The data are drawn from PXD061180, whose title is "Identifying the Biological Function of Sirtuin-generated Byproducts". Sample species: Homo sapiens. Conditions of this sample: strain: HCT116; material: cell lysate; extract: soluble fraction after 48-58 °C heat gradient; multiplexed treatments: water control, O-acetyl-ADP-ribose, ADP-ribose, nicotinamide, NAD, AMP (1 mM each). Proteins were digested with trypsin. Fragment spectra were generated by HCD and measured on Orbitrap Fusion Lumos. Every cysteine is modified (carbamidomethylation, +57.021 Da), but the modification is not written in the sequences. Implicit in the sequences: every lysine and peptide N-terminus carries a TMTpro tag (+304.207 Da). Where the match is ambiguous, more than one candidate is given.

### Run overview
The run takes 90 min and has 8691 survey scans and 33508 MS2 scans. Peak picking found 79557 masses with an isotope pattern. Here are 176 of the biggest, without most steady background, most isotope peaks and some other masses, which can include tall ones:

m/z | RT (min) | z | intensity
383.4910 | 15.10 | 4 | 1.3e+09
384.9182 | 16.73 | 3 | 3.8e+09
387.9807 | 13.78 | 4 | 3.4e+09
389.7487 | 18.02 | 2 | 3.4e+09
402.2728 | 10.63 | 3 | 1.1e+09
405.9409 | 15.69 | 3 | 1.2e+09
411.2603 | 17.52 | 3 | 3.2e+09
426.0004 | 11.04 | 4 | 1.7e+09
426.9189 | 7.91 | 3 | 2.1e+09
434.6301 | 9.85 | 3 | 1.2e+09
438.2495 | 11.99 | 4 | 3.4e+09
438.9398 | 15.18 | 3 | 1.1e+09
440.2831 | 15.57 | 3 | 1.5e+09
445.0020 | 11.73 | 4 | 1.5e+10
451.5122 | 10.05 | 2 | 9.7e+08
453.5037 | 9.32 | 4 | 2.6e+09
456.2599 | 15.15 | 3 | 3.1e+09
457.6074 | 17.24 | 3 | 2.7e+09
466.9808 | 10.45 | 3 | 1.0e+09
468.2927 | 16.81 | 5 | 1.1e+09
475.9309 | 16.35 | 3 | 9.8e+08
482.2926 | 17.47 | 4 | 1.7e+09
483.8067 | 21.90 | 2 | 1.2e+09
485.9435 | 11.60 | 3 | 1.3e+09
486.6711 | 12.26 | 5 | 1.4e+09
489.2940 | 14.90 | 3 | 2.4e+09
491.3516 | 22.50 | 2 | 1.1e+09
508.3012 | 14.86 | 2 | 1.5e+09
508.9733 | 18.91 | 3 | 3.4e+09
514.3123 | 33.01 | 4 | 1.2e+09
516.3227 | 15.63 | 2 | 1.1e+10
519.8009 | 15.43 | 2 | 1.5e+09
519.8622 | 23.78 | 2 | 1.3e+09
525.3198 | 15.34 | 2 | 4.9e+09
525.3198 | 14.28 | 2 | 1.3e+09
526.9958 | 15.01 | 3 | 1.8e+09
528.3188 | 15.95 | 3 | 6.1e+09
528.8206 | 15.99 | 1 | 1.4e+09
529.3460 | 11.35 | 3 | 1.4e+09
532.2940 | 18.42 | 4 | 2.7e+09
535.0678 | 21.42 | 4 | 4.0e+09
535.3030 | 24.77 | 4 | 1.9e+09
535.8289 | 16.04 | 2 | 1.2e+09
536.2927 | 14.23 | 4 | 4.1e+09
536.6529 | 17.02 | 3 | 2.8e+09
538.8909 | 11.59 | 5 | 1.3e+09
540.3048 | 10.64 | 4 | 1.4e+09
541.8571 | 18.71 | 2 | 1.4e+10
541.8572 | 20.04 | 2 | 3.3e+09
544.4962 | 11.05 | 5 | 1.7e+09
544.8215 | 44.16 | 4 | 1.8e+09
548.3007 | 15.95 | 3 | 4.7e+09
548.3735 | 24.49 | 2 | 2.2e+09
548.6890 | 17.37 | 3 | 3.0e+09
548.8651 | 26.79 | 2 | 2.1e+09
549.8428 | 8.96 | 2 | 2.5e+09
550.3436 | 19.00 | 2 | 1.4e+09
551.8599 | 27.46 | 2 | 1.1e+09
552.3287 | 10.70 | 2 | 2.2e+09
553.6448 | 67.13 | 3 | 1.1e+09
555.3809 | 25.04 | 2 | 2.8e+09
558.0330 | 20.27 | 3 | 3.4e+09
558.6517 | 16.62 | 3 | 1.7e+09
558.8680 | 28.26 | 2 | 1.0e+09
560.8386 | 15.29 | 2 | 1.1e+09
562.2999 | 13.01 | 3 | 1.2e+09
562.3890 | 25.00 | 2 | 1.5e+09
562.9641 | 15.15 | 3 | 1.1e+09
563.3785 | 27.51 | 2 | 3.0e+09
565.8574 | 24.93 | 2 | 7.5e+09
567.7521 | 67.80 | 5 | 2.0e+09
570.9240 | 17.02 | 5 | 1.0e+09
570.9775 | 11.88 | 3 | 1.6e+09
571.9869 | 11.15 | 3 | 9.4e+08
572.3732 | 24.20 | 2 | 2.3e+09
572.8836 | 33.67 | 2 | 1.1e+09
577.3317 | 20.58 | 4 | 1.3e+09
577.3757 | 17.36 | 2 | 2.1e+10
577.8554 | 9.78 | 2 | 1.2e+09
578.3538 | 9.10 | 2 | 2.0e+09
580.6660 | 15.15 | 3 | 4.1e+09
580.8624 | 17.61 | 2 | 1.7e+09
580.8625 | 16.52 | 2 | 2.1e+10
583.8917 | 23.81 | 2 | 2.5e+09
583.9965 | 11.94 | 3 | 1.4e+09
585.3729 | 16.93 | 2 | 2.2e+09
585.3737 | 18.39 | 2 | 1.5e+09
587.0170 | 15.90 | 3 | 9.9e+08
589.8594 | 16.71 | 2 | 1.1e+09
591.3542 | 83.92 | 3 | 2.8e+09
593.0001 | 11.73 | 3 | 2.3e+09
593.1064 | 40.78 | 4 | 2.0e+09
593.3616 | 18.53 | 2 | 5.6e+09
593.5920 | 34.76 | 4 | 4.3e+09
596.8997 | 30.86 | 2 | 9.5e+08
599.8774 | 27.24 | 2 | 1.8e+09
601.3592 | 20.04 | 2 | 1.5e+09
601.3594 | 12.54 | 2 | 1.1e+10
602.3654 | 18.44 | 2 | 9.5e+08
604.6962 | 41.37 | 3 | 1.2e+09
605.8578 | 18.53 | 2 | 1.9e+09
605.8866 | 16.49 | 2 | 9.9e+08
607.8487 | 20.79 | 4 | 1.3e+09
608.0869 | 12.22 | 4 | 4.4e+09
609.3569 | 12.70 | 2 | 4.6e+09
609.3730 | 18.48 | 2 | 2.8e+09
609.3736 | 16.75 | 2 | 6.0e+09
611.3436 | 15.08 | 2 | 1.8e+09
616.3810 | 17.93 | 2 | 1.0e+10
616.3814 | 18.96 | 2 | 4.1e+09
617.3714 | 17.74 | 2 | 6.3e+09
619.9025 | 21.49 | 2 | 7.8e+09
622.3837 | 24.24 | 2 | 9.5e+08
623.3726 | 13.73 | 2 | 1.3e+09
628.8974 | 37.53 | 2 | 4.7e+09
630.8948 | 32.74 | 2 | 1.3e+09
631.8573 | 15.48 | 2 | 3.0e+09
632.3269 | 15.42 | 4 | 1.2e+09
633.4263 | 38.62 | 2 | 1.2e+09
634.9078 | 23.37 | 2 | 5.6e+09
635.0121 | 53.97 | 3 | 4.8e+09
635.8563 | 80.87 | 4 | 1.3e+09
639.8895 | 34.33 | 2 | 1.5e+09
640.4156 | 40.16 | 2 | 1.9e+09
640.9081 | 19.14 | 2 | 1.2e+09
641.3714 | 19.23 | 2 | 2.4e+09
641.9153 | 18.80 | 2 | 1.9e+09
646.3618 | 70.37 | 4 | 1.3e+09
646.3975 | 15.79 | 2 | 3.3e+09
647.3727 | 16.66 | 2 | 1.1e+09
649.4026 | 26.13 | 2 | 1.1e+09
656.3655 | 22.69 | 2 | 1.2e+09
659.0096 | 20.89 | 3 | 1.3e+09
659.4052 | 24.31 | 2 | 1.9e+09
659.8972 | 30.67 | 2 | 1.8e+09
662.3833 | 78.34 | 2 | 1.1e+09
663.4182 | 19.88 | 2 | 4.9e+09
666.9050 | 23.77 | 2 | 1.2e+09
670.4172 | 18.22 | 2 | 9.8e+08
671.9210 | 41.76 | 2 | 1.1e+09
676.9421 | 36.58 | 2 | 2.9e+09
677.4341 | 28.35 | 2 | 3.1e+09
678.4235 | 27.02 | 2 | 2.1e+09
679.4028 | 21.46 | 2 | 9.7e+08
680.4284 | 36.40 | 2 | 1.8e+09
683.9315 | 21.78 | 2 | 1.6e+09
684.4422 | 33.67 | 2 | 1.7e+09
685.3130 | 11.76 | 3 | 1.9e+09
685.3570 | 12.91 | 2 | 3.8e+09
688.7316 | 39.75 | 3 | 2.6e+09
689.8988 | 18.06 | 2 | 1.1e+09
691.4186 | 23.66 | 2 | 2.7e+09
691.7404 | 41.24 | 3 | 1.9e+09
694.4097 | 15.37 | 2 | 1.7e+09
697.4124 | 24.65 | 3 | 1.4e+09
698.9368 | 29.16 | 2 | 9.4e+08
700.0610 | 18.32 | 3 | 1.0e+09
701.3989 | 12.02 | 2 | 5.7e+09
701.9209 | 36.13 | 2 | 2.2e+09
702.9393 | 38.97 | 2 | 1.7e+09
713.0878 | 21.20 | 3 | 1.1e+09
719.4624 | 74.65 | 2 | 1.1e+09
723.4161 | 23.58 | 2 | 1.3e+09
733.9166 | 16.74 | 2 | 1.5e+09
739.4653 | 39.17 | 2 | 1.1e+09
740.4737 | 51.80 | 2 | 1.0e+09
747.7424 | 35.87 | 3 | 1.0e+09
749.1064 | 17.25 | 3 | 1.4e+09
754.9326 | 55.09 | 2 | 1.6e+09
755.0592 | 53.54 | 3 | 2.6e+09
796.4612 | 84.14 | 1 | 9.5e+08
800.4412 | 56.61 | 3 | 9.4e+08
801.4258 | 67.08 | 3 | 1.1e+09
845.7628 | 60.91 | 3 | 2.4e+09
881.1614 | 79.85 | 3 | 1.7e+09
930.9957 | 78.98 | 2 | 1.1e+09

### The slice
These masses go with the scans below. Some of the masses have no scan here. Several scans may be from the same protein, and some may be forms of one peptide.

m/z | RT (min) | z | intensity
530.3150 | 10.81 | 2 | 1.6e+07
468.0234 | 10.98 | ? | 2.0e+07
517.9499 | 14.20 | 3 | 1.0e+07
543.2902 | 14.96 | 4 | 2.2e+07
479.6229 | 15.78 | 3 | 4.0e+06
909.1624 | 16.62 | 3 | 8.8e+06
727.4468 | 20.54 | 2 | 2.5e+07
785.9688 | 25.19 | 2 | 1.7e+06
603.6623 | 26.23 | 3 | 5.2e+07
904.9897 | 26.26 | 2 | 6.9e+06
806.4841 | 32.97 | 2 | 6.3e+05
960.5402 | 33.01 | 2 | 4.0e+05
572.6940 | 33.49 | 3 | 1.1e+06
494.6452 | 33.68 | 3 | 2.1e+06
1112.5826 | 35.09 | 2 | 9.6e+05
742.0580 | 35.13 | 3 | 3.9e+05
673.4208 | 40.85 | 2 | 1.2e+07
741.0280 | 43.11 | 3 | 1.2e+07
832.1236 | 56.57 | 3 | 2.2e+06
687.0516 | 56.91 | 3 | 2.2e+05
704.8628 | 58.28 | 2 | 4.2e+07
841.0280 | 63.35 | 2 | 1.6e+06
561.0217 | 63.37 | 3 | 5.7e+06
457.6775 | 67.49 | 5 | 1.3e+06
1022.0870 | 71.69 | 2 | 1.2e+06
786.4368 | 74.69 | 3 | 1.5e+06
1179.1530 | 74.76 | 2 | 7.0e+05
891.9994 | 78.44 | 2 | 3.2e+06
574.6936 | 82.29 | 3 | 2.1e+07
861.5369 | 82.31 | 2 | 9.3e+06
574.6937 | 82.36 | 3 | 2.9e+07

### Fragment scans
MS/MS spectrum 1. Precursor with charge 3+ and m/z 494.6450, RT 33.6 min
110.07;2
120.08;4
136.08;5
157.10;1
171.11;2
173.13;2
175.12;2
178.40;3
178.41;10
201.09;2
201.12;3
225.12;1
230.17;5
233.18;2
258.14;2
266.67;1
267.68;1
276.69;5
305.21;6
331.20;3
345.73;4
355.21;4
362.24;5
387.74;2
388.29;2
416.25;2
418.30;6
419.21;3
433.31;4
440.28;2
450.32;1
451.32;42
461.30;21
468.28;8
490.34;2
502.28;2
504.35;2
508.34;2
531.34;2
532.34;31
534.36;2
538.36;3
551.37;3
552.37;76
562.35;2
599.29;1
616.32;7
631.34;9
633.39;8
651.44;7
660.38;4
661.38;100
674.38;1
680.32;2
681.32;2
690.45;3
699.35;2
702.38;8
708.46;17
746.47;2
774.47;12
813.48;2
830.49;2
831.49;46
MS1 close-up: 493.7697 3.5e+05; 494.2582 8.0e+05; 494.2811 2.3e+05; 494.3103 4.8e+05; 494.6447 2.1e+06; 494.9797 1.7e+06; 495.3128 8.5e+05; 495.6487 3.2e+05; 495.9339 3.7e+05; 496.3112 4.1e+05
Suggested sequence: GVAELGVTK (prob. 99%)
From: Protein FAM32A (FAM32A, Q9Y421)
Ions assigned: y1 (451.32); y2 (552.37); y2²⁺ (276.69); y3 (651.44); y4 (708.46); b1 (362.24); b2 (461.30); b3 (532.34); b4 (661.38); b5 (774.47); b6 (831.49); y2-H2O (534.36); y2-H2O²⁺ (267.68); y4-H2O (690.45); y4-H2O²⁺ (345.73); b6-H2O (813.48); a2 (433.31); a3 (504.35); a4 (633.39); a5 (746.47); internal GV (157.10); internal VA (171.11); internal VT-CO (173.13); internal AE (201.09); internal VT (201.12); internal GVT (258.14); intact tag (305.21)

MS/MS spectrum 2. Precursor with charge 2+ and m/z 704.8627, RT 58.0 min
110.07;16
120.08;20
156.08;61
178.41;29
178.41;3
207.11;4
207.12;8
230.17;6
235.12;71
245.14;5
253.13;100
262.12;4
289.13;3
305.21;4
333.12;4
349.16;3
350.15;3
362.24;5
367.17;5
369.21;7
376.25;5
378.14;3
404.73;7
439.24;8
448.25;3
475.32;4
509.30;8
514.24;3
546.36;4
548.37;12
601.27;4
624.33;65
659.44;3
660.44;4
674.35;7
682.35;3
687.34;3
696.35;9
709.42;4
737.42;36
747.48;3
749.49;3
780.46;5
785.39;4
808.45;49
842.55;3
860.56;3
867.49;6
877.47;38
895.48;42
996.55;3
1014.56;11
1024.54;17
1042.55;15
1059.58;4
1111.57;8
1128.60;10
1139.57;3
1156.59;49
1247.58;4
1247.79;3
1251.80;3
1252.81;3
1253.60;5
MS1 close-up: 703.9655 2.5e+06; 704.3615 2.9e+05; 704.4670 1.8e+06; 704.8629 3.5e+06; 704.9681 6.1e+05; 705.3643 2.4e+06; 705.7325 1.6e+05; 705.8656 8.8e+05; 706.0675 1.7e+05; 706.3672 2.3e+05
Suggested sequence: GFDLASFNPH (prob. 99%)
From: Serum paraoxonase/arylesterase 2 (PON2, Q15165)
Ions assigned: y1 (156.08); y2 (253.13); y3 (367.17); y4 (514.24); y5 (601.27); y7 (785.39); b1 (362.24); b2 (509.30); b3 (624.33); b4 (737.42); b5 (808.45); b6 (895.48); b7 (1042.55); b8 (1156.59); y2-H2O (235.12); y3-H2O (349.16); y3-NH3 (350.15); b6-H2O (877.47); b7-H2O (1024.54); b8-NH3 (1139.57); a4 (709.42); a5 (780.46); a6 (867.49); a7 (1014.56); a8 (1128.60); parent-NH3²⁺ (696.35); internal FN (262.12); immonium H (110.07); immonium F (120.08); intact tag (305.21)

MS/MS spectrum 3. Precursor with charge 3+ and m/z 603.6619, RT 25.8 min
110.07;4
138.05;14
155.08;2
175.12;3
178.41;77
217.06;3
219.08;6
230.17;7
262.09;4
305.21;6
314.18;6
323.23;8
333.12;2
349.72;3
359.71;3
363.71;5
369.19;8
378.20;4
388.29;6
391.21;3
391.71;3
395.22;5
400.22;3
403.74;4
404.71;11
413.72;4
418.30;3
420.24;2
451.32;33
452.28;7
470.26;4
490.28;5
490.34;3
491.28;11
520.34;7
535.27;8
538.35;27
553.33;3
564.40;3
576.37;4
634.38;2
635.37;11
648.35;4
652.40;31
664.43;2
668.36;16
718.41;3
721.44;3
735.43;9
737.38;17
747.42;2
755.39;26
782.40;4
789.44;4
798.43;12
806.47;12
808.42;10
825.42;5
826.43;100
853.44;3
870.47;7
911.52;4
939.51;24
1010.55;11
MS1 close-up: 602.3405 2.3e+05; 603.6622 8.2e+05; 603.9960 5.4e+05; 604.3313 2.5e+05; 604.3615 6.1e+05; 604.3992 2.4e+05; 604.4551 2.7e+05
Suggested sequence: FTDSAIAM(ox)NSK (prob. 99%)
From: Ataxin-2-like protein (ATXN2L, Q8WWM7)
Ions assigned: y1 (451.32); y2 (538.35); y3 (652.40); y4²⁺ (400.22); y5 (870.47); b1 (452.28); b2 (553.33); b3 (668.36); b4 (755.39); b5 (826.43); b6 (939.51); b7 (1010.55); y2-H2O (520.34); y3-H2O (634.38); y3-NH3 (635.37); y4-CH4SO (735.43); y4-NH3 (782.40); y4-H2O²⁺ (391.21); y4-NH3²⁺ (391.71); y5-CH4SO (806.47); y5-NH3 (853.44); b4-H2O (737.38); b5-H2O (808.42); a5 (798.43); a6 (911.52); internal AM(ox) (219.08); internal M(ox)N (262.09); internal AM(ox)N (333.12); intact tag (305.21)

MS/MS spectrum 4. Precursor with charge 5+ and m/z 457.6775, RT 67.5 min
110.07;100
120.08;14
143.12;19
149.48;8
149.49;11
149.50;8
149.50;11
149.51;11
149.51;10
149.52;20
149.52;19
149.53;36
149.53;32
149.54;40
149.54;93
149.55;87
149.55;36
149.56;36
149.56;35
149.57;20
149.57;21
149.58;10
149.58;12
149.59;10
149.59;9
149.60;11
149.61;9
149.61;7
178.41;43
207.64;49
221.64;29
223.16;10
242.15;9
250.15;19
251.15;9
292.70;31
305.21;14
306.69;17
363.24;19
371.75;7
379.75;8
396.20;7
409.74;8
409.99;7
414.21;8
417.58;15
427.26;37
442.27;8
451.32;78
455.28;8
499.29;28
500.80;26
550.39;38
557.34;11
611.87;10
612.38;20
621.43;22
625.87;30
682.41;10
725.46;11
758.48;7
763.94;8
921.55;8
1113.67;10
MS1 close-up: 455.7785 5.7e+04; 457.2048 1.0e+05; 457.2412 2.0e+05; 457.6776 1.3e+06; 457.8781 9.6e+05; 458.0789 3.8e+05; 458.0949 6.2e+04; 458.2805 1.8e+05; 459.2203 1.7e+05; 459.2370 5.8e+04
Suggested sequence: HGILQFLHIYHAVK (prob. 99%)
From: Glutamate--cysteine ligase catalytic subunit (GCLC, P48506)
Ions assigned: y1 (451.32); y2 (550.39); y3 (621.43); y4 (758.48); y4²⁺ (379.75); y5 (921.55); b1 (442.27); b1²⁺ (221.64); b2 (499.29); b2²⁺ (250.15); b3 (612.38); b3²⁺ (306.69); b4 (725.46); b4²⁺ (363.24); b5²⁺ (427.26); b6²⁺ (500.80); b7 (1113.67); b7²⁺ (557.34); b8²⁺ (625.87); b8³⁺ (417.58); b9²⁺ (682.41); b9³⁺ (455.28); b10²⁺ (763.94); internal LH-CO (223.16); internal LQ (242.15); internal LH (251.15); internal HIY (414.21); immonium H (110.07); immonium F (120.08); intact tag (305.21)

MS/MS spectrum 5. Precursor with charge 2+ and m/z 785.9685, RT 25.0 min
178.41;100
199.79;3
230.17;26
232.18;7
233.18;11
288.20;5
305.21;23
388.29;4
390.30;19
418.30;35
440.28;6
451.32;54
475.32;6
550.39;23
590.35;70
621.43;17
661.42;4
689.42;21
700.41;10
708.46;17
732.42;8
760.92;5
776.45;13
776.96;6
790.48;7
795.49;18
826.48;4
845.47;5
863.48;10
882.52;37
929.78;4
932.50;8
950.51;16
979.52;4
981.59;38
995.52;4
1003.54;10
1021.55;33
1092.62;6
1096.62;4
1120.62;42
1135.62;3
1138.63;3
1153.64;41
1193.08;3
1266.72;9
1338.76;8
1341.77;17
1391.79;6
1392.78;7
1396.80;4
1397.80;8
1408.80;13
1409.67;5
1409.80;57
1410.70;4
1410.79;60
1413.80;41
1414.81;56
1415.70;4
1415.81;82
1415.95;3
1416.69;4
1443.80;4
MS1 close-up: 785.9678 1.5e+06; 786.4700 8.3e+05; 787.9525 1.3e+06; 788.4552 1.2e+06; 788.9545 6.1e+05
Suggested sequence: IGDVSSSAVK (prob. 99%)
From: YTH domain-containing family protein 1 (YTHDF1, Q9BYJ9)
Ions assigned: y1 (451.32); y2 (550.39); y3 (621.43); y4 (708.46); y5 (795.49); y6 (882.52); y7 (981.59); y8 (1096.62); y9 (1153.64); b1 (418.30); b2 (475.32); b3 (590.35); b4 (689.42); b5 (776.45); b6 (863.48); b7 (950.51); b8 (1021.55); b9 (1120.62); y9-H2O (1135.62); b6-H2O (845.47); b7-H2O (932.50); b8-H2O (1003.54); a1 (390.30); a4 (661.42); a9 (1092.62); parent-H2O²⁺ (776.96); intact tag (305.21)

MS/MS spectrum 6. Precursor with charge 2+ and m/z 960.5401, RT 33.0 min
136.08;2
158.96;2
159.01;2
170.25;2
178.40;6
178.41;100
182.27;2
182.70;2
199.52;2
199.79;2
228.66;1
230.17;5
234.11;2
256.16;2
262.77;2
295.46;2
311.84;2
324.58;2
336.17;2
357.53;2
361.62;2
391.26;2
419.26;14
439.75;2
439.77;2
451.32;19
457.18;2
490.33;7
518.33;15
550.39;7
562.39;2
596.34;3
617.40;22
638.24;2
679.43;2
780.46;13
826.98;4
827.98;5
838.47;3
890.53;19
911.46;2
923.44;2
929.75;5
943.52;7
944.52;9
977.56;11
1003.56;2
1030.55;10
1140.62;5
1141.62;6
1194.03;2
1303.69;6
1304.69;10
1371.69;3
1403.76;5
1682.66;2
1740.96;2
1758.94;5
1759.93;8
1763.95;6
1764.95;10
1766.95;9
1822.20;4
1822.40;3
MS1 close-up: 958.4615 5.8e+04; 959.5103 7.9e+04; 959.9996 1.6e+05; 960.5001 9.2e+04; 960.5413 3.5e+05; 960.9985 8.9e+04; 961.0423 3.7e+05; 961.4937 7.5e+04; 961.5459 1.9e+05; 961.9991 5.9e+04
Suggested sequence: NVVYYSPNEVK (prob. 99%)
From: Serum paraoxonase/arylesterase 2 (PON2, Q15165)
Ions assigned: y1 (451.32); y2 (550.39); y3 (679.43); y5 (890.53); y6 (977.56); y7 (1140.62); y8 (1303.69); b1 (419.26); b2 (518.33); b3 (617.40); b4 (780.46); b5 (943.52); b6 (1030.55); a1 (391.26); a2 (490.33); immonium Y (136.08); y7 isotope (1141.62)

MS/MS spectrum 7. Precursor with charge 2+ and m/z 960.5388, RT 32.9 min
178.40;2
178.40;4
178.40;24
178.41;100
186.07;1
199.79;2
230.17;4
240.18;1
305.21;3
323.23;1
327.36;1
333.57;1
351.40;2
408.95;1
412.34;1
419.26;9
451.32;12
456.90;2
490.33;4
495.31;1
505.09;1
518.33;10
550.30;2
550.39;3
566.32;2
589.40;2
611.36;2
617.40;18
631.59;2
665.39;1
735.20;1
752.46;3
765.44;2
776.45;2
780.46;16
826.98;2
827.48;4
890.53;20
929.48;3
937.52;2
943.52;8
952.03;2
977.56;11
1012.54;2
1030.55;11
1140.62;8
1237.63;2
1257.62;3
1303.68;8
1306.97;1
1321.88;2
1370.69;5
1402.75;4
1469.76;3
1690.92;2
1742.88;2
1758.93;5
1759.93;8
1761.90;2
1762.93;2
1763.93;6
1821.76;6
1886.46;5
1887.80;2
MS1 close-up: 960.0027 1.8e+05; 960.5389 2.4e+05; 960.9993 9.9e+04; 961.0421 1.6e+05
Same precursor as scan 6 and at about the same time. Recurring here: that scan's b5, b6, y1, y2, y5, y6, y7 and y8.
Suggested sequence: NVVYYSPNEVK (prob. 99%)
From: Serum paraoxonase/arylesterase 2 (PON2, Q15165)
Ions assigned: y1 (451.32); y2 (550.39); y5 (890.53); y6 (977.56); y7 (1140.62); y8 (1303.68); y9 (1402.75); b1 (419.26); b2 (518.33); b3 (617.40); b4 (780.46); b5 (943.52); b6 (1030.55); b9 (1370.69); b10 (1469.76); y4-NH3 (776.45); b6-H2O (1012.54); a2 (490.33); a3 (589.40); a4 (752.46); parent-NH3²⁺ (952.03); intact tag (305.21)

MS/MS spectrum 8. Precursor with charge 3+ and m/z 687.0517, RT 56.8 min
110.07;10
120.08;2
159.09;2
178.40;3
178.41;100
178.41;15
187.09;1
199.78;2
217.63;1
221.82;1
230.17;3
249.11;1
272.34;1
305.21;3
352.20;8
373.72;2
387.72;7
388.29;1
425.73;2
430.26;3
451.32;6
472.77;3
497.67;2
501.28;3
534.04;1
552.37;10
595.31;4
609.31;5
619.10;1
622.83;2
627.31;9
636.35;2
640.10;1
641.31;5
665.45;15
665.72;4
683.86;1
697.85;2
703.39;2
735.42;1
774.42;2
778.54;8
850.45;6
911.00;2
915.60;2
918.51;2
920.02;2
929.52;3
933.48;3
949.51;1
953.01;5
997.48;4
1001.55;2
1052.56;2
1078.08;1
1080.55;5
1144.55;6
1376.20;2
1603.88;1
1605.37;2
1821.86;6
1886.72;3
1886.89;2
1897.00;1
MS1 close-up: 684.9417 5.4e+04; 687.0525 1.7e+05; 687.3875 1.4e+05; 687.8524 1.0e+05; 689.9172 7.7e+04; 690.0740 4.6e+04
Suggested sequence: TETVDM(ox)FHILTK (prob. 99%)
From: Ubiquitin conjugation factor E4 B (UBE4B, O95155)
Ions assigned: y1 (451.32); y2 (552.37); y3 (665.45); y4 (778.54); y5 (915.60); b3 (636.35); b4 (735.42); b5 (850.45); b6 (997.48); b7 (1144.55); b8²⁺ (641.31); b9²⁺ (697.85); b6-CH4SO (933.48); b7-CH4SO (1080.55); parent-CH4SO³⁺ (665.72); immonium H (110.07); immonium F (120.08); intact tag (305.21)

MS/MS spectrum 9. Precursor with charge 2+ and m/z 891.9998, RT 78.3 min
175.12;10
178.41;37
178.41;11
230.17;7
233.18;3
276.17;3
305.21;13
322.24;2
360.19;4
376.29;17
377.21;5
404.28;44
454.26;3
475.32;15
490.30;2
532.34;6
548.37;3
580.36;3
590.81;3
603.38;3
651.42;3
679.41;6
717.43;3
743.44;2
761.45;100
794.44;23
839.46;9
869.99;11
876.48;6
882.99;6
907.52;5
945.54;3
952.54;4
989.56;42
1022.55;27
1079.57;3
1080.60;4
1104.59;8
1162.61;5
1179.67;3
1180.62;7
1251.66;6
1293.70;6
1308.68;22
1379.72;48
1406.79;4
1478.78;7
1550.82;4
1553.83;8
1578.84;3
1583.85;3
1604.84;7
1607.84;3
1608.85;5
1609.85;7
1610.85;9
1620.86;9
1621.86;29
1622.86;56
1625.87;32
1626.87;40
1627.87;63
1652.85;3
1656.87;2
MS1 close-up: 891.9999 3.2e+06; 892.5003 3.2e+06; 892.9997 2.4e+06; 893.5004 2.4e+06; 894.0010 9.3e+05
Suggested sequence: VAGFDLDGTLITTR (prob. 99%)
From: Bifunctional polynucleotide phosphatase/kinase (PNKP, Q96T60)
Ions assigned: y1 (175.12); y2 (276.17); y3 (377.21); y4 (490.30); y5 (603.38); y7 (761.45); y8 (876.48); y9 (989.56); y10 (1104.59); y11 (1251.66); y12 (1308.68); y13 (1379.72); b1 (404.28); b2 (475.32); b3 (532.34); b4 (679.41); b5 (794.44); b6 (907.52); b7 (1022.55); b8 (1079.57); b9 (1180.62); b10 (1293.70); b11 (1406.79); y3-NH3 (360.19); y7-H2O (743.44); b9-H2O (1162.61); a1 (376.29); a4 (651.42); parent-H2O²⁺ (882.99); intact tag (305.21)

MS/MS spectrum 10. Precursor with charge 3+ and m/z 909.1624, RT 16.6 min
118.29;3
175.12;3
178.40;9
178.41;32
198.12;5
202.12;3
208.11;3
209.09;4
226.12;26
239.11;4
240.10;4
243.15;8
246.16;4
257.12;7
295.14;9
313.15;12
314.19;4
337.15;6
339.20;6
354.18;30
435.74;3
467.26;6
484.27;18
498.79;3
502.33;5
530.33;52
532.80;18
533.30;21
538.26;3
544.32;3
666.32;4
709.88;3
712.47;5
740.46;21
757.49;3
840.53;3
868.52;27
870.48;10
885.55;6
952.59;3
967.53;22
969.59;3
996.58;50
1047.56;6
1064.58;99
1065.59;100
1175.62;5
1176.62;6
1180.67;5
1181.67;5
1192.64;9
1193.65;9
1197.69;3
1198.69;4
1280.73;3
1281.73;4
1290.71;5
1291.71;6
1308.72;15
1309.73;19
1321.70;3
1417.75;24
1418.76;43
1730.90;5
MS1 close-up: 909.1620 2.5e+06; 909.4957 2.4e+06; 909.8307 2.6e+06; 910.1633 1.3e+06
Suggested sequence: PQPLQQPSQPQQPPPTQQAVAR (prob. 99%)
From: Ataxin-2-like protein (ATXN2L, Q8WWM7)
Ions assigned: y1 (175.12); y2 (246.16); y5 (544.32); y8 (870.48); y8²⁺ (435.74); y9 (967.53); y9²⁺ (484.27); y10 (1064.58); y10²⁺ (532.80); y11 (1192.64); y13 (1417.75); b2 (530.33); b4 (740.46); b5 (868.52); b6 (996.58); b8 (1180.67); b9 (1308.72); y10-NH3 (1047.56); y11-NH3 (1175.62); b9-H2O (1290.71); a2 (502.33); a4 (712.47); a5 (840.53); a9 (1280.73); internal QP-CO (198.12); internal QP (226.12); internal QQ (257.12); internal QPS-H2O (295.14); internal QPS (313.15); internal QPL (339.20); internal QQP (354.18); internal QPLQ (467.26); internal PSQPQ (538.26); internal PSQPQQ (666.32); y10²⁺ isotope (533.30); y10 isotope (1065.59); y11-NH3 isotope (1176.62); b8 isotope (1181.67); y11 isotope (1193.65); a9 isotope (1281.73); b9-H2O isotope (1291.71); b9 isotope (1309.73)

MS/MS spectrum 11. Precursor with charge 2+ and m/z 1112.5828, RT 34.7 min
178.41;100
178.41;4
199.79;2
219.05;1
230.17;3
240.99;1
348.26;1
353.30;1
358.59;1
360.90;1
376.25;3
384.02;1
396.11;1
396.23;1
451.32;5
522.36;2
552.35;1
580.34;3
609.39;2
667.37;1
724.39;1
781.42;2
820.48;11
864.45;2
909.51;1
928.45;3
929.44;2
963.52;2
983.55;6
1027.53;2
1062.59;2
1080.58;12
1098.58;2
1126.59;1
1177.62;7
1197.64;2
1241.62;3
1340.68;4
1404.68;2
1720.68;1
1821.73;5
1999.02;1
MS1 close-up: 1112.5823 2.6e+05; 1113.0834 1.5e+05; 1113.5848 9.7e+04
Suggested sequence: AGFSGGM(ox)VVDYPNSAK (prob. 99%)
From: 18S rRNA (guanine-N(7))-methyltransferase (BUD23, O43709)
Ions assigned: y1 (451.32); y2 (522.36); y3 (609.39); y5 (820.48); y6 (983.55); y7 (1098.58); y8 (1197.64); b1 (376.25); b3 (580.34); b4 (667.37); b5 (724.39); b6 (781.42); b7 (928.45); b8 (1027.53); b9 (1126.59); b10 (1241.62); b11 (1404.68); b7-CH4SO (864.45); b8-CH4SO (963.52); b9-CH4SO (1062.59); b10-CH4SO (1177.62); b11-CH4SO (1340.68); a1 (348.26); a3 (552.35); parent-CH4SO²⁺ (1080.58)

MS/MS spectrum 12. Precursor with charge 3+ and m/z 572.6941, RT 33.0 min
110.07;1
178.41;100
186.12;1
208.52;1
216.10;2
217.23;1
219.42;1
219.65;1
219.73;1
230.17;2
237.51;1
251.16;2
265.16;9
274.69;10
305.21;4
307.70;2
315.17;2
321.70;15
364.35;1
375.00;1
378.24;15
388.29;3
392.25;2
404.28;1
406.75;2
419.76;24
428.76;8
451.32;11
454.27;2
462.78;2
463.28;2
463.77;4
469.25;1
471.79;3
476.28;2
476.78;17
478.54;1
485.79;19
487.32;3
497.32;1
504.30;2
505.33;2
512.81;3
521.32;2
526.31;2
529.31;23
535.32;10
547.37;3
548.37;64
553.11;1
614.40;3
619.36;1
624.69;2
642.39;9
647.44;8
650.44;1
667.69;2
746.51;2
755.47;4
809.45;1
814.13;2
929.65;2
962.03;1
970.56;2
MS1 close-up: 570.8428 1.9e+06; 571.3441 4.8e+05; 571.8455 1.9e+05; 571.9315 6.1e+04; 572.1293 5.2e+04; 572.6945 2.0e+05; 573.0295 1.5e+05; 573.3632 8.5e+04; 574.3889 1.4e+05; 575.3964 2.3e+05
Suggested sequence: SHILTNVVPK (prob. 99%)
From: N-acetyltaurine hydrolase (PTER, Q96BW5)
Ions assigned: y1 (451.32); y2 (548.37); y2²⁺ (274.69); y3 (647.44); y4 (746.51); b1 (392.25); b2 (529.31); b2²⁺ (265.16); b3 (642.39); b3²⁺ (321.70); b4 (755.47); b4²⁺ (378.24); b5²⁺ (428.76); b6 (970.56); b6²⁺ (485.79); b7²⁺ (535.32); b5-H2O²⁺ (419.76); b6-H2O²⁺ (476.78); b7-H2O²⁺ (526.31); a3 (614.40); internal TN (216.10); internal TNV (315.17); immonium H (110.07); intact tag (305.21)

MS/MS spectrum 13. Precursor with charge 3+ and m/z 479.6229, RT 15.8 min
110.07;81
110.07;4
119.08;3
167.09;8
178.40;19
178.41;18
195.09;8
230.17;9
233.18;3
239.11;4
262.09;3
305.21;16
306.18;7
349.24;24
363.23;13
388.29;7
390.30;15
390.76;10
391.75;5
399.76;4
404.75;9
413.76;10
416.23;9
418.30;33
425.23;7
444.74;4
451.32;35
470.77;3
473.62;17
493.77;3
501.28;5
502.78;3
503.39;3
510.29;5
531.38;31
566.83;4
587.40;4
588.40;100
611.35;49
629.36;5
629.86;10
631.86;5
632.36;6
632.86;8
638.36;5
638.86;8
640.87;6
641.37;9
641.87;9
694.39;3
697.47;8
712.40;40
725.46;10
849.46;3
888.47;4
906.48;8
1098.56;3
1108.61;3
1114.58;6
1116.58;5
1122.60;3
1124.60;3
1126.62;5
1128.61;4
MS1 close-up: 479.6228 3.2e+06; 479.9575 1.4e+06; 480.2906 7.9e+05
Suggested sequence: LLGHTCK (prob. 99%)
From: DNA endonuclease RBBP8 (RBBP8, Q99708)
Ions assigned: y1 (451.32); y2 (611.35); y2²⁺ (306.18); y3 (712.40); y4 (849.46); y4²⁺ (425.23); y5 (906.48); y6²⁺ (510.29); b1 (418.30); b2 (531.38); b3 (588.40); b4 (725.46); b4²⁺ (363.23); b5²⁺ (413.76); b6²⁺ (493.77); y3-H2O (694.39); y4-H2O²⁺ (416.23); y5-H2O (888.47); y5-H2O²⁺ (444.74); y6-H2O²⁺ (501.28); b5-H2O²⁺ (404.75); a1 (390.30); a2 (503.39); a4 (697.47); parent-H2O³⁺ (473.62); internal GH-CO (167.09); internal GH (195.09); internal HT (239.11); internal TC (262.09); immonium H (110.07); intact tag (305.21)

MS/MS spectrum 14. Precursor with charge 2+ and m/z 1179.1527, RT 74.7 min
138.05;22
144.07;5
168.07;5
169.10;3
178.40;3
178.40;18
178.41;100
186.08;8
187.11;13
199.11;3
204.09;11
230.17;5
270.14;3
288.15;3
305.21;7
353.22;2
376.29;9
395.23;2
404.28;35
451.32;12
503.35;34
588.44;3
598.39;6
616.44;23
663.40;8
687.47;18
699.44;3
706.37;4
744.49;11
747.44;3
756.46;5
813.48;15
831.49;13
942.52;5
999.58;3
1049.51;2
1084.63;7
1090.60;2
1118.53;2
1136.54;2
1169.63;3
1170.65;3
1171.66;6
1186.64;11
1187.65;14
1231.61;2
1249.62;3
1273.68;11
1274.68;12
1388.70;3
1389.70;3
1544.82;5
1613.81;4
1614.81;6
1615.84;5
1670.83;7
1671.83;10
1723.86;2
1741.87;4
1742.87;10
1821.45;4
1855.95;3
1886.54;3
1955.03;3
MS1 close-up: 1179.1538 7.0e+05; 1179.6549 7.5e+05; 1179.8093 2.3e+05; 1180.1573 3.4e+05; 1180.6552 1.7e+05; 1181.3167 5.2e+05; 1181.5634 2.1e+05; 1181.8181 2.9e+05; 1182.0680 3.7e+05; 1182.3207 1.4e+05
Suggested sequence: VVIAGPQDSPFEGGTFK (prob. 99%)
From: Ubiquitin-conjugating enzyme E2 N (UBE2N, P61088)
Ions assigned: y1 (451.32); y2 (598.39); y3 (699.44); y4 (756.46); y5 (813.48); y6 (942.52); y8 (1186.64); y9 (1273.68); y10 (1388.70); y12 (1613.81); y13 (1670.83); y14 (1741.87); b1 (404.28); b2 (503.35); b3 (616.44); b4 (687.47); b5 (744.49); b8 (1084.63); b9 (1171.66); b12 (1544.82); y14-H2O (1723.86); a1 (376.29); a3 (588.44); parent-NH3²⁺ (1170.65); intact tag (305.21); y8 isotope (1187.65); y9 isotope (1274.68); y10 isotope (1389.70); y12 isotope (1614.81); y13 isotope (1671.83)

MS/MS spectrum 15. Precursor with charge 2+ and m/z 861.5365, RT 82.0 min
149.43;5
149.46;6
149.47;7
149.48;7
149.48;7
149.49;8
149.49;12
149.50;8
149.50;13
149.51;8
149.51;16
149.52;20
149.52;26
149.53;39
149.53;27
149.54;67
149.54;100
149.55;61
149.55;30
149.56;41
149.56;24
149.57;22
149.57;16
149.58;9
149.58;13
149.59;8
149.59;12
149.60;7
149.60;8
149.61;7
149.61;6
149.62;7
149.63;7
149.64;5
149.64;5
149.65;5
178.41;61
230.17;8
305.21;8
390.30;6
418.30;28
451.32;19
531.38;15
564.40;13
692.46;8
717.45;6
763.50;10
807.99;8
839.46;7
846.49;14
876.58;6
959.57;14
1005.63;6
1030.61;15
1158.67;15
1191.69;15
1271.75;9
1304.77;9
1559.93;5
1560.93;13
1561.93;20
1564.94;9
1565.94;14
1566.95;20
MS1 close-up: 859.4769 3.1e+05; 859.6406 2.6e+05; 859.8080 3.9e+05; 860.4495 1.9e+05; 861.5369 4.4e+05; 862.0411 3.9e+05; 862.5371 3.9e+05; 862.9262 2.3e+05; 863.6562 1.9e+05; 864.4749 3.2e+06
Suggested sequence: LIGEELAQLK (prob. 99%)
From: Ataxin-3 (ATXN3, P54252)
Ions assigned: y1 (451.32); y2 (564.40); y3 (692.46); y4 (763.50); y5 (876.58); y6 (1005.63); y8 (1191.69); y9 (1304.77); b1 (418.30); b2 (531.38); b4 (717.45); b5 (846.49); b6 (959.57); b7 (1030.61); b8 (1158.67); b9 (1271.75); a1 (390.30); intact tag (305.21)

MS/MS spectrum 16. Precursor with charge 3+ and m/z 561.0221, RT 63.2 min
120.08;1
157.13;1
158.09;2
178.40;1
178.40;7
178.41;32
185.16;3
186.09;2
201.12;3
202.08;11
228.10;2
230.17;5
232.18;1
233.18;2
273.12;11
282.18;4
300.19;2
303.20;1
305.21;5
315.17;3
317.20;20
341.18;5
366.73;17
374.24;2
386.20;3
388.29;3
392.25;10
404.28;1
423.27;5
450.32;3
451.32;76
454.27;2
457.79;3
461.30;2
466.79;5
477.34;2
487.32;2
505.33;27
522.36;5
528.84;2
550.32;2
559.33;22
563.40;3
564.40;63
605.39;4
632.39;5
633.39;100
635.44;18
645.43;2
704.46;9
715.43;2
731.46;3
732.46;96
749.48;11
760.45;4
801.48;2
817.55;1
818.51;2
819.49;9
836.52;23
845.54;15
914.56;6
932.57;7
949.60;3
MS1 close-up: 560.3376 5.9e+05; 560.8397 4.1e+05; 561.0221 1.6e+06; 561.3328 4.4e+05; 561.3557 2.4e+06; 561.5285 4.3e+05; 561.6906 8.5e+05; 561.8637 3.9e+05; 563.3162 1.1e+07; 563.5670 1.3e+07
Suggested sequence: SIQVISNALK (prob. 99%)
From: Ataxin-3 (ATXN3, P54252) (or a close relative)
Ions assigned: y1 (451.32); y2 (564.40); y3 (635.44); y4 (749.48); y5 (836.52); y6 (949.60); b1 (392.25); b2 (505.33); b3 (633.39); b4 (732.46); b5 (845.54); b6 (932.57); y4-NH3²⁺ (366.73); y5-H2O (818.51); y5-NH3 (819.49); y6-NH3²⁺ (466.79); b2-H2O (487.32); b4-NH3 (715.43); b6-H2O (914.56); a2 (477.34); a3 (605.39); a4 (704.46); a5 (817.55); internal NA-CO (158.09); internal NA (186.09); internal IS (201.12); internal SN (202.08); internal SNA (273.12); internal VIS-H2O (282.18); internal VIS (300.19); internal ISN (315.17); internal ISNA (386.20); intact tag (305.21)

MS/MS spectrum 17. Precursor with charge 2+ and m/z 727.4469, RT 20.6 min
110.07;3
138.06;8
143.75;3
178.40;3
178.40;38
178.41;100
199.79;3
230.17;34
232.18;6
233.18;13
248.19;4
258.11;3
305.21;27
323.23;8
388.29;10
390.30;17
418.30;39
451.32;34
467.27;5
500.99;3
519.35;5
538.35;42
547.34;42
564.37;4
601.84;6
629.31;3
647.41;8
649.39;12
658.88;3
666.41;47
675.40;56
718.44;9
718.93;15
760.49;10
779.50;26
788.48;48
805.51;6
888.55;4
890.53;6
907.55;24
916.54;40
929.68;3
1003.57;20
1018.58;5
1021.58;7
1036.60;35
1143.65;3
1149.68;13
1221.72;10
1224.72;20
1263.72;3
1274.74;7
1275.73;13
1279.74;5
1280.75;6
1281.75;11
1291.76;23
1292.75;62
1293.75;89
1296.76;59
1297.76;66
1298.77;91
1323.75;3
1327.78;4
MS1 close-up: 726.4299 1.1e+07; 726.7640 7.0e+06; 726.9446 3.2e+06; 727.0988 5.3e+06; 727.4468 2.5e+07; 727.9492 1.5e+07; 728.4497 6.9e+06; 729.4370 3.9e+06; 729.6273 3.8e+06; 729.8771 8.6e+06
Suggested sequence: LEQIQSK (prob. 99%)
From: Activating transcription factor 7-interacting protein 1 (ATF7IP, Q6VMQ6)
Ions assigned: y1 (451.32); y2 (538.35); y3 (666.41); y4 (779.50); y5 (907.55); y6 (1036.60); b1 (418.30); b2 (547.34); b3 (675.40); b4 (788.48); b5 (916.54); b6 (1003.57); y3-NH3 (649.39); y5-NH3 (890.53); y6-H2O (1018.58); a1 (390.30); a2 (519.35); a3 (647.41); a4 (760.49); a5 (888.55); parent-H2O²⁺ (718.44); parent-NH3²⁺ (718.93); intact tag (305.21)

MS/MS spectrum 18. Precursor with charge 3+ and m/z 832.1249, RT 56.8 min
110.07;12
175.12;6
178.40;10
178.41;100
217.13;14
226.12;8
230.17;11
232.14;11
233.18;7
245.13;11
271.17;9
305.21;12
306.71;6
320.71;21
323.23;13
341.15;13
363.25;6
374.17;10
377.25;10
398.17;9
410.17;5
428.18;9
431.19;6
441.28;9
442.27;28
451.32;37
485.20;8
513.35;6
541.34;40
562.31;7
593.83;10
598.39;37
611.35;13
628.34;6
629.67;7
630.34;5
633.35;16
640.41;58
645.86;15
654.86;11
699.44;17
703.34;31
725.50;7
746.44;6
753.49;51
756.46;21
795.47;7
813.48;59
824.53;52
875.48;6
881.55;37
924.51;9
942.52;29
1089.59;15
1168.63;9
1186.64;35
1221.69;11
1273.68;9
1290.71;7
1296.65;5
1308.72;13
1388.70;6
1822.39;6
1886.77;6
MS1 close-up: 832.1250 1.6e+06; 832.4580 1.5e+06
Compared with scan 14, the neutral mass is about 137.06 Da heavier. The peaks in common include that scan's y2, y3, y4, y5, y6, y8, y9 and y10. Shifted by that mass: scan 14's b1 to 541.34 (b2 here), b2 to 640.41 (b3 here), b3 to 753.49 (b4 here), b4 to 824.53 (b5 here), b5 to 881.55 (b6 here).
Suggested sequence: HVVIAGPQDSPFEGGTFK (prob. 99%)
From: Ubiquitin-conjugating enzyme E2 N (UBE2N, P61088)
Ions assigned: y1 (451.32); y2 (598.39); y3 (699.44); y4 (756.46); y5 (813.48); y6 (942.52); y7 (1089.59); y8 (1186.64); y8²⁺ (593.83); y9 (1273.68); y10 (1388.70); b1 (442.27); b2 (541.34); b2²⁺ (271.17); b3 (640.41); b3²⁺ (320.71); b4 (753.49); b4²⁺ (377.25); b5 (824.53); b6 (881.55); b6²⁺ (441.28); b9 (1221.69); b9²⁺ (611.35); b10 (1308.72); b10²⁺ (654.86); y5-H2O (795.47); y6-H2O (924.51); y8-H2O (1168.63); y9-H2O²⁺ (628.34); b10-H2O (1290.71); b10-H2O²⁺ (645.86); a2 (513.35); a4 (725.50); internal PF-CO (217.13); internal PQ (226.12); internal PF (245.13); internal PQD (341.15); internal PFE (374.17); internal GPQD (398.17); internal PQDS (428.18); internal PFEG (431.19); immonium H (110.07); intact tag (305.21)

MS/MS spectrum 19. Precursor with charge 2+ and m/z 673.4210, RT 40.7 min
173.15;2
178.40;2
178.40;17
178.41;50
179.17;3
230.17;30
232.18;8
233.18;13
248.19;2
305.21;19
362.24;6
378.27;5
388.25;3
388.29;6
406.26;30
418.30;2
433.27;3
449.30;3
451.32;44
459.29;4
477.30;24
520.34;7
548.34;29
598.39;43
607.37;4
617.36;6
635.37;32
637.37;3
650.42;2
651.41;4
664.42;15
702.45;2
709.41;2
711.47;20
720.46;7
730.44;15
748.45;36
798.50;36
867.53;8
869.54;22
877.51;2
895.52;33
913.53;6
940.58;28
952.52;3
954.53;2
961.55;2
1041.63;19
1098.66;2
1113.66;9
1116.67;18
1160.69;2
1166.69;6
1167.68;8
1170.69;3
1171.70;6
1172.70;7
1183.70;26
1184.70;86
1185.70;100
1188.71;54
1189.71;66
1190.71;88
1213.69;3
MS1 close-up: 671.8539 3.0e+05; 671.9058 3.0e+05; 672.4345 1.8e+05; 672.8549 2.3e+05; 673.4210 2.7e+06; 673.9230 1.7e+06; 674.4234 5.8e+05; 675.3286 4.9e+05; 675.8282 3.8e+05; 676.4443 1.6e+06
Suggested sequence: GVSSLFK (prob. 95%)
From: Guanylate-binding protein 6 (GBP6, Q6ZN66)
Ions assigned: y1 (451.32); y2 (598.39); y3 (711.47); y4 (798.50); b1 (362.24); b3 (548.34); b4 (635.37); b5 (748.45); b6 (895.52); y5-H2O (867.53); b4-H2O (617.36); b5-H2O (730.44); b6-H2O (877.51); a3 (520.34); a4 (607.37); a5 (720.46); parent-H2O²⁺ (664.42); intact tag (305.21)

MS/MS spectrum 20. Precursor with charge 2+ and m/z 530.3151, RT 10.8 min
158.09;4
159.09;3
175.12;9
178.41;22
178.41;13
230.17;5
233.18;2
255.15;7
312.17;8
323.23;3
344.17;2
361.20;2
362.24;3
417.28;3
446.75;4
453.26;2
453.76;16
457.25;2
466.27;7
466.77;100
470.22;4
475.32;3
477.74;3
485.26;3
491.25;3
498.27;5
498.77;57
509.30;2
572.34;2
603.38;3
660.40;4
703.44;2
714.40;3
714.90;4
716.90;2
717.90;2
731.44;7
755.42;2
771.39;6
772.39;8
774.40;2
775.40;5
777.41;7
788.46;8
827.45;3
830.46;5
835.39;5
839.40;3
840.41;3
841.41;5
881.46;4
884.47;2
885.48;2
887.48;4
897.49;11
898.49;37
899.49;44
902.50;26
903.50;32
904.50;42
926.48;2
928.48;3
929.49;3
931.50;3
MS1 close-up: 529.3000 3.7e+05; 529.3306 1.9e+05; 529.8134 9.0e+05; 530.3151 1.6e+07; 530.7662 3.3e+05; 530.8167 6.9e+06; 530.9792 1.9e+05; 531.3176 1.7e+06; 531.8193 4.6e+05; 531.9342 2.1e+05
Suggested sequence: GLQGAGPR (prob. 90%)
From: Neuronal pentraxin receptor (NPTXR, O95502)
Ions assigned: y1 (175.12); y5 (457.25); b1 (362.24); b2 (475.32); b3 (603.38); b4 (660.40); b5 (731.44); b6 (788.46); y1-NH3 (158.09); y2-NH3 (255.15); y3-NH3 (312.17); a5 (703.44)

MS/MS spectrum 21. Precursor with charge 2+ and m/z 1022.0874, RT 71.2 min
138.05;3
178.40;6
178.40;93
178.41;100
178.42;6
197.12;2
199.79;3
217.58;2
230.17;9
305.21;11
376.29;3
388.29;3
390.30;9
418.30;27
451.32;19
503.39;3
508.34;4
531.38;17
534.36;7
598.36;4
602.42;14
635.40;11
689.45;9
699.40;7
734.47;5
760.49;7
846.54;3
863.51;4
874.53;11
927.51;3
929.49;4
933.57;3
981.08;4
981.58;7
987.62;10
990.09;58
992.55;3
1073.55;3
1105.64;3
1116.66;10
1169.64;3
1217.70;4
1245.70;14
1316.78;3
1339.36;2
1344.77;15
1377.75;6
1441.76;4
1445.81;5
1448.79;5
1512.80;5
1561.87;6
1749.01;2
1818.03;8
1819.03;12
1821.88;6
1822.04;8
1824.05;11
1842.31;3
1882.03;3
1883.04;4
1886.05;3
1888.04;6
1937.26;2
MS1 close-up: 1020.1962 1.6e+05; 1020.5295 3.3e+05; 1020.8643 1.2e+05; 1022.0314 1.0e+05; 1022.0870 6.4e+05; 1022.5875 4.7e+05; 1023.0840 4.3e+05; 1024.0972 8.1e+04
Suggested sequence: LLASANLEEVTM(ox)K (prob. 99%)
From: Protein DEK (DEK, P35659)
Ions assigned: y1 (451.32); y2 (598.36); y3 (699.40); y5 (927.51); y7 (1169.64); y10 (1441.76); y11 (1512.80); b1 (418.30); b2 (531.38); b3 (602.42); b4 (689.45); b5 (760.49); b6 (874.53); b7 (987.62); b8 (1116.66); b9 (1245.70); b10 (1344.77); b11 (1445.81); y2-CH4SO (534.36); y3-CH4SO (635.40); y4-CH4SO (734.47); y5-CH4SO (863.51); y6-CH4SO (992.55); y7-CH4SO (1105.64); y10-CH4SO (1377.75); y11-CH4SO (1448.79); y12-CH4SO (1561.87); a1 (390.30); a2 (503.39); a6 (846.54); a9 (1217.70); a10 (1316.78); parent-CH4SO²⁺ (990.09); intact tag (305.21)

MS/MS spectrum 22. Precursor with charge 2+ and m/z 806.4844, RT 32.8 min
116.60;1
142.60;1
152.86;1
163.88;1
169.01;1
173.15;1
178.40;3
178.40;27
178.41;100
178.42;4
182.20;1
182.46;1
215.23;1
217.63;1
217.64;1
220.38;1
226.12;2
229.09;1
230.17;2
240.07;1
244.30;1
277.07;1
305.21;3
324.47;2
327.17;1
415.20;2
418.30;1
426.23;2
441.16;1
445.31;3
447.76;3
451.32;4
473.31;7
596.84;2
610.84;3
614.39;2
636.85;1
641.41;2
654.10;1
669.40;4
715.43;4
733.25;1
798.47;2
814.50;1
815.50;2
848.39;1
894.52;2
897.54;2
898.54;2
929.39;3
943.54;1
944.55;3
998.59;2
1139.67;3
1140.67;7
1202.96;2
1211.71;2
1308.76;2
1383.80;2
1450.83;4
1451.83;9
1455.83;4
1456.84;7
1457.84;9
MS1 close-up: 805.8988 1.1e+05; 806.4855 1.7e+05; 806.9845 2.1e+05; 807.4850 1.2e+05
Suggested sequence: PAPVEVTYK (prob. 85%)
From: Protein tyrosine phosphatase type IVA 1 (PTP4A1, Q93096)
Ions assigned: y1 (451.32); y2 (614.39); y3 (715.43); y4 (814.50); y7 (1139.67); b2 (473.31); b5 (798.47); b6 (897.54); b7 (998.59); a2 (445.31); intact tag (305.21); y4 isotope (815.50)

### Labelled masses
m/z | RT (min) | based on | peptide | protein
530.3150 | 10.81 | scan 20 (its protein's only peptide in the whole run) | GLQGAGPR | NPTXR (rests on one peptide)
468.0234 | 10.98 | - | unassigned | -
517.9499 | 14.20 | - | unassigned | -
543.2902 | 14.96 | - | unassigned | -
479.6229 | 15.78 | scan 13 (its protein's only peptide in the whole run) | LLGHTCK | RBBP8 (rests on one peptide)
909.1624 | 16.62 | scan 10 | PQPLQQPSQPQQPPPTQQAVAR | ATXN2L
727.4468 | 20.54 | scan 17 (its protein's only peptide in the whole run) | LEQIQSK | ATF7IP (rests on one peptide)
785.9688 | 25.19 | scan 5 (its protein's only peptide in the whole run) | IGDVSSSAVK | YTHDF1 (rests on one peptide)
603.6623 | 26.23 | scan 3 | FTDSAIAM(ox)NSK | ATXN2L
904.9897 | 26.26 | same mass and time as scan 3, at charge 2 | FTDSAIAM(ox)NSK | ATXN2L
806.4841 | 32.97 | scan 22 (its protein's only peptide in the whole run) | PAPVEVTYK | PTP4A1 (rests on one peptide)
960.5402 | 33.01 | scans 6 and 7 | NVVYYSPNEVK | PON2
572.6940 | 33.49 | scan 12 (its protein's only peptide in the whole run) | SHILTNVVPK | PTER (rests on one peptide)
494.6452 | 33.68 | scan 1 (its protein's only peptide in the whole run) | GVAELGVTK | FAM32A (rests on one peptide)
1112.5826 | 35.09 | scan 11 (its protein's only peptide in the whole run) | AGFSGGM(ox)VVDYPNSAK | BUD23 (rests on one peptide)
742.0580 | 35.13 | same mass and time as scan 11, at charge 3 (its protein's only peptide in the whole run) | AGFSGGM(ox)VVDYPNSAK | BUD23 (rests on one peptide)
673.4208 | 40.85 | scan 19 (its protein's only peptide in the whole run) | GVSSLFK | GBP6 (rests on one peptide)
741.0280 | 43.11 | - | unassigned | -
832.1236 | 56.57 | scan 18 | HVVIAGPQDSPFEGGTFK | UBE2N
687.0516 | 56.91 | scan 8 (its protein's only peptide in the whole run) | TETVDM(ox)FHILTK | UBE4B (rests on one peptide)
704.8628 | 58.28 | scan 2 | GFDLASFNPH | PON2
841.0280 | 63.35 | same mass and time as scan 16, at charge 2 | SIQVISNALK | ATXN3 (or a close relative)
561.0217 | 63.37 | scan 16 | SIQVISNALK | ATXN3 (or a close relative)
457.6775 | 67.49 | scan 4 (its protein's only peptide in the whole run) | HGILQFLHIYHAVK | GCLC (rests on one peptide)
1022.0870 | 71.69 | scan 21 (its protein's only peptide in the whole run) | LLASANLEEVTM(ox)K | DEK (rests on one peptide)
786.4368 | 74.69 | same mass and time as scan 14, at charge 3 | VVIAGPQDSPFEGGTFK | UBE2N
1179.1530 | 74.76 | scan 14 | VVIAGPQDSPFEGGTFK | UBE2N
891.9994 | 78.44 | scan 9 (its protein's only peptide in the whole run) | VAGFDLDGTLITTR | PNKP (rests on one peptide)
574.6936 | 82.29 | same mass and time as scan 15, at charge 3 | LIGEELAQLK | ATXN3
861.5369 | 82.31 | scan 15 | LIGEELAQLK | ATXN3
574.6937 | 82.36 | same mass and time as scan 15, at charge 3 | LIGEELAQLK | ATXN3

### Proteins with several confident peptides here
- Scans 2, 6 and 7: 2 peptides of Serum paraoxonase/arylesterase 2 (PON2, Q15165). These scans cover residues 105-114 and 203-213 of its 354 residues.
- Scans 3 and 10: 2 peptides of Ataxin-2-like protein (ATXN2L, Q8WWM7). These scans cover residues 4-25 and 208-218 of its 1075 residues.
- Scans 14 and 18: 2 peptides of Ubiquitin-conjugating enzyme E2 N (UBE2N, P61088). These scans cover residues 36-53 of its 152 residues.
- Scans 15 and 16: 2 peptides of Ataxin-3 (ATXN3, P54252). These scans cover residues 76-85 and 191-200 of its 361 residues. 1 of the peptides could also come from a close relative.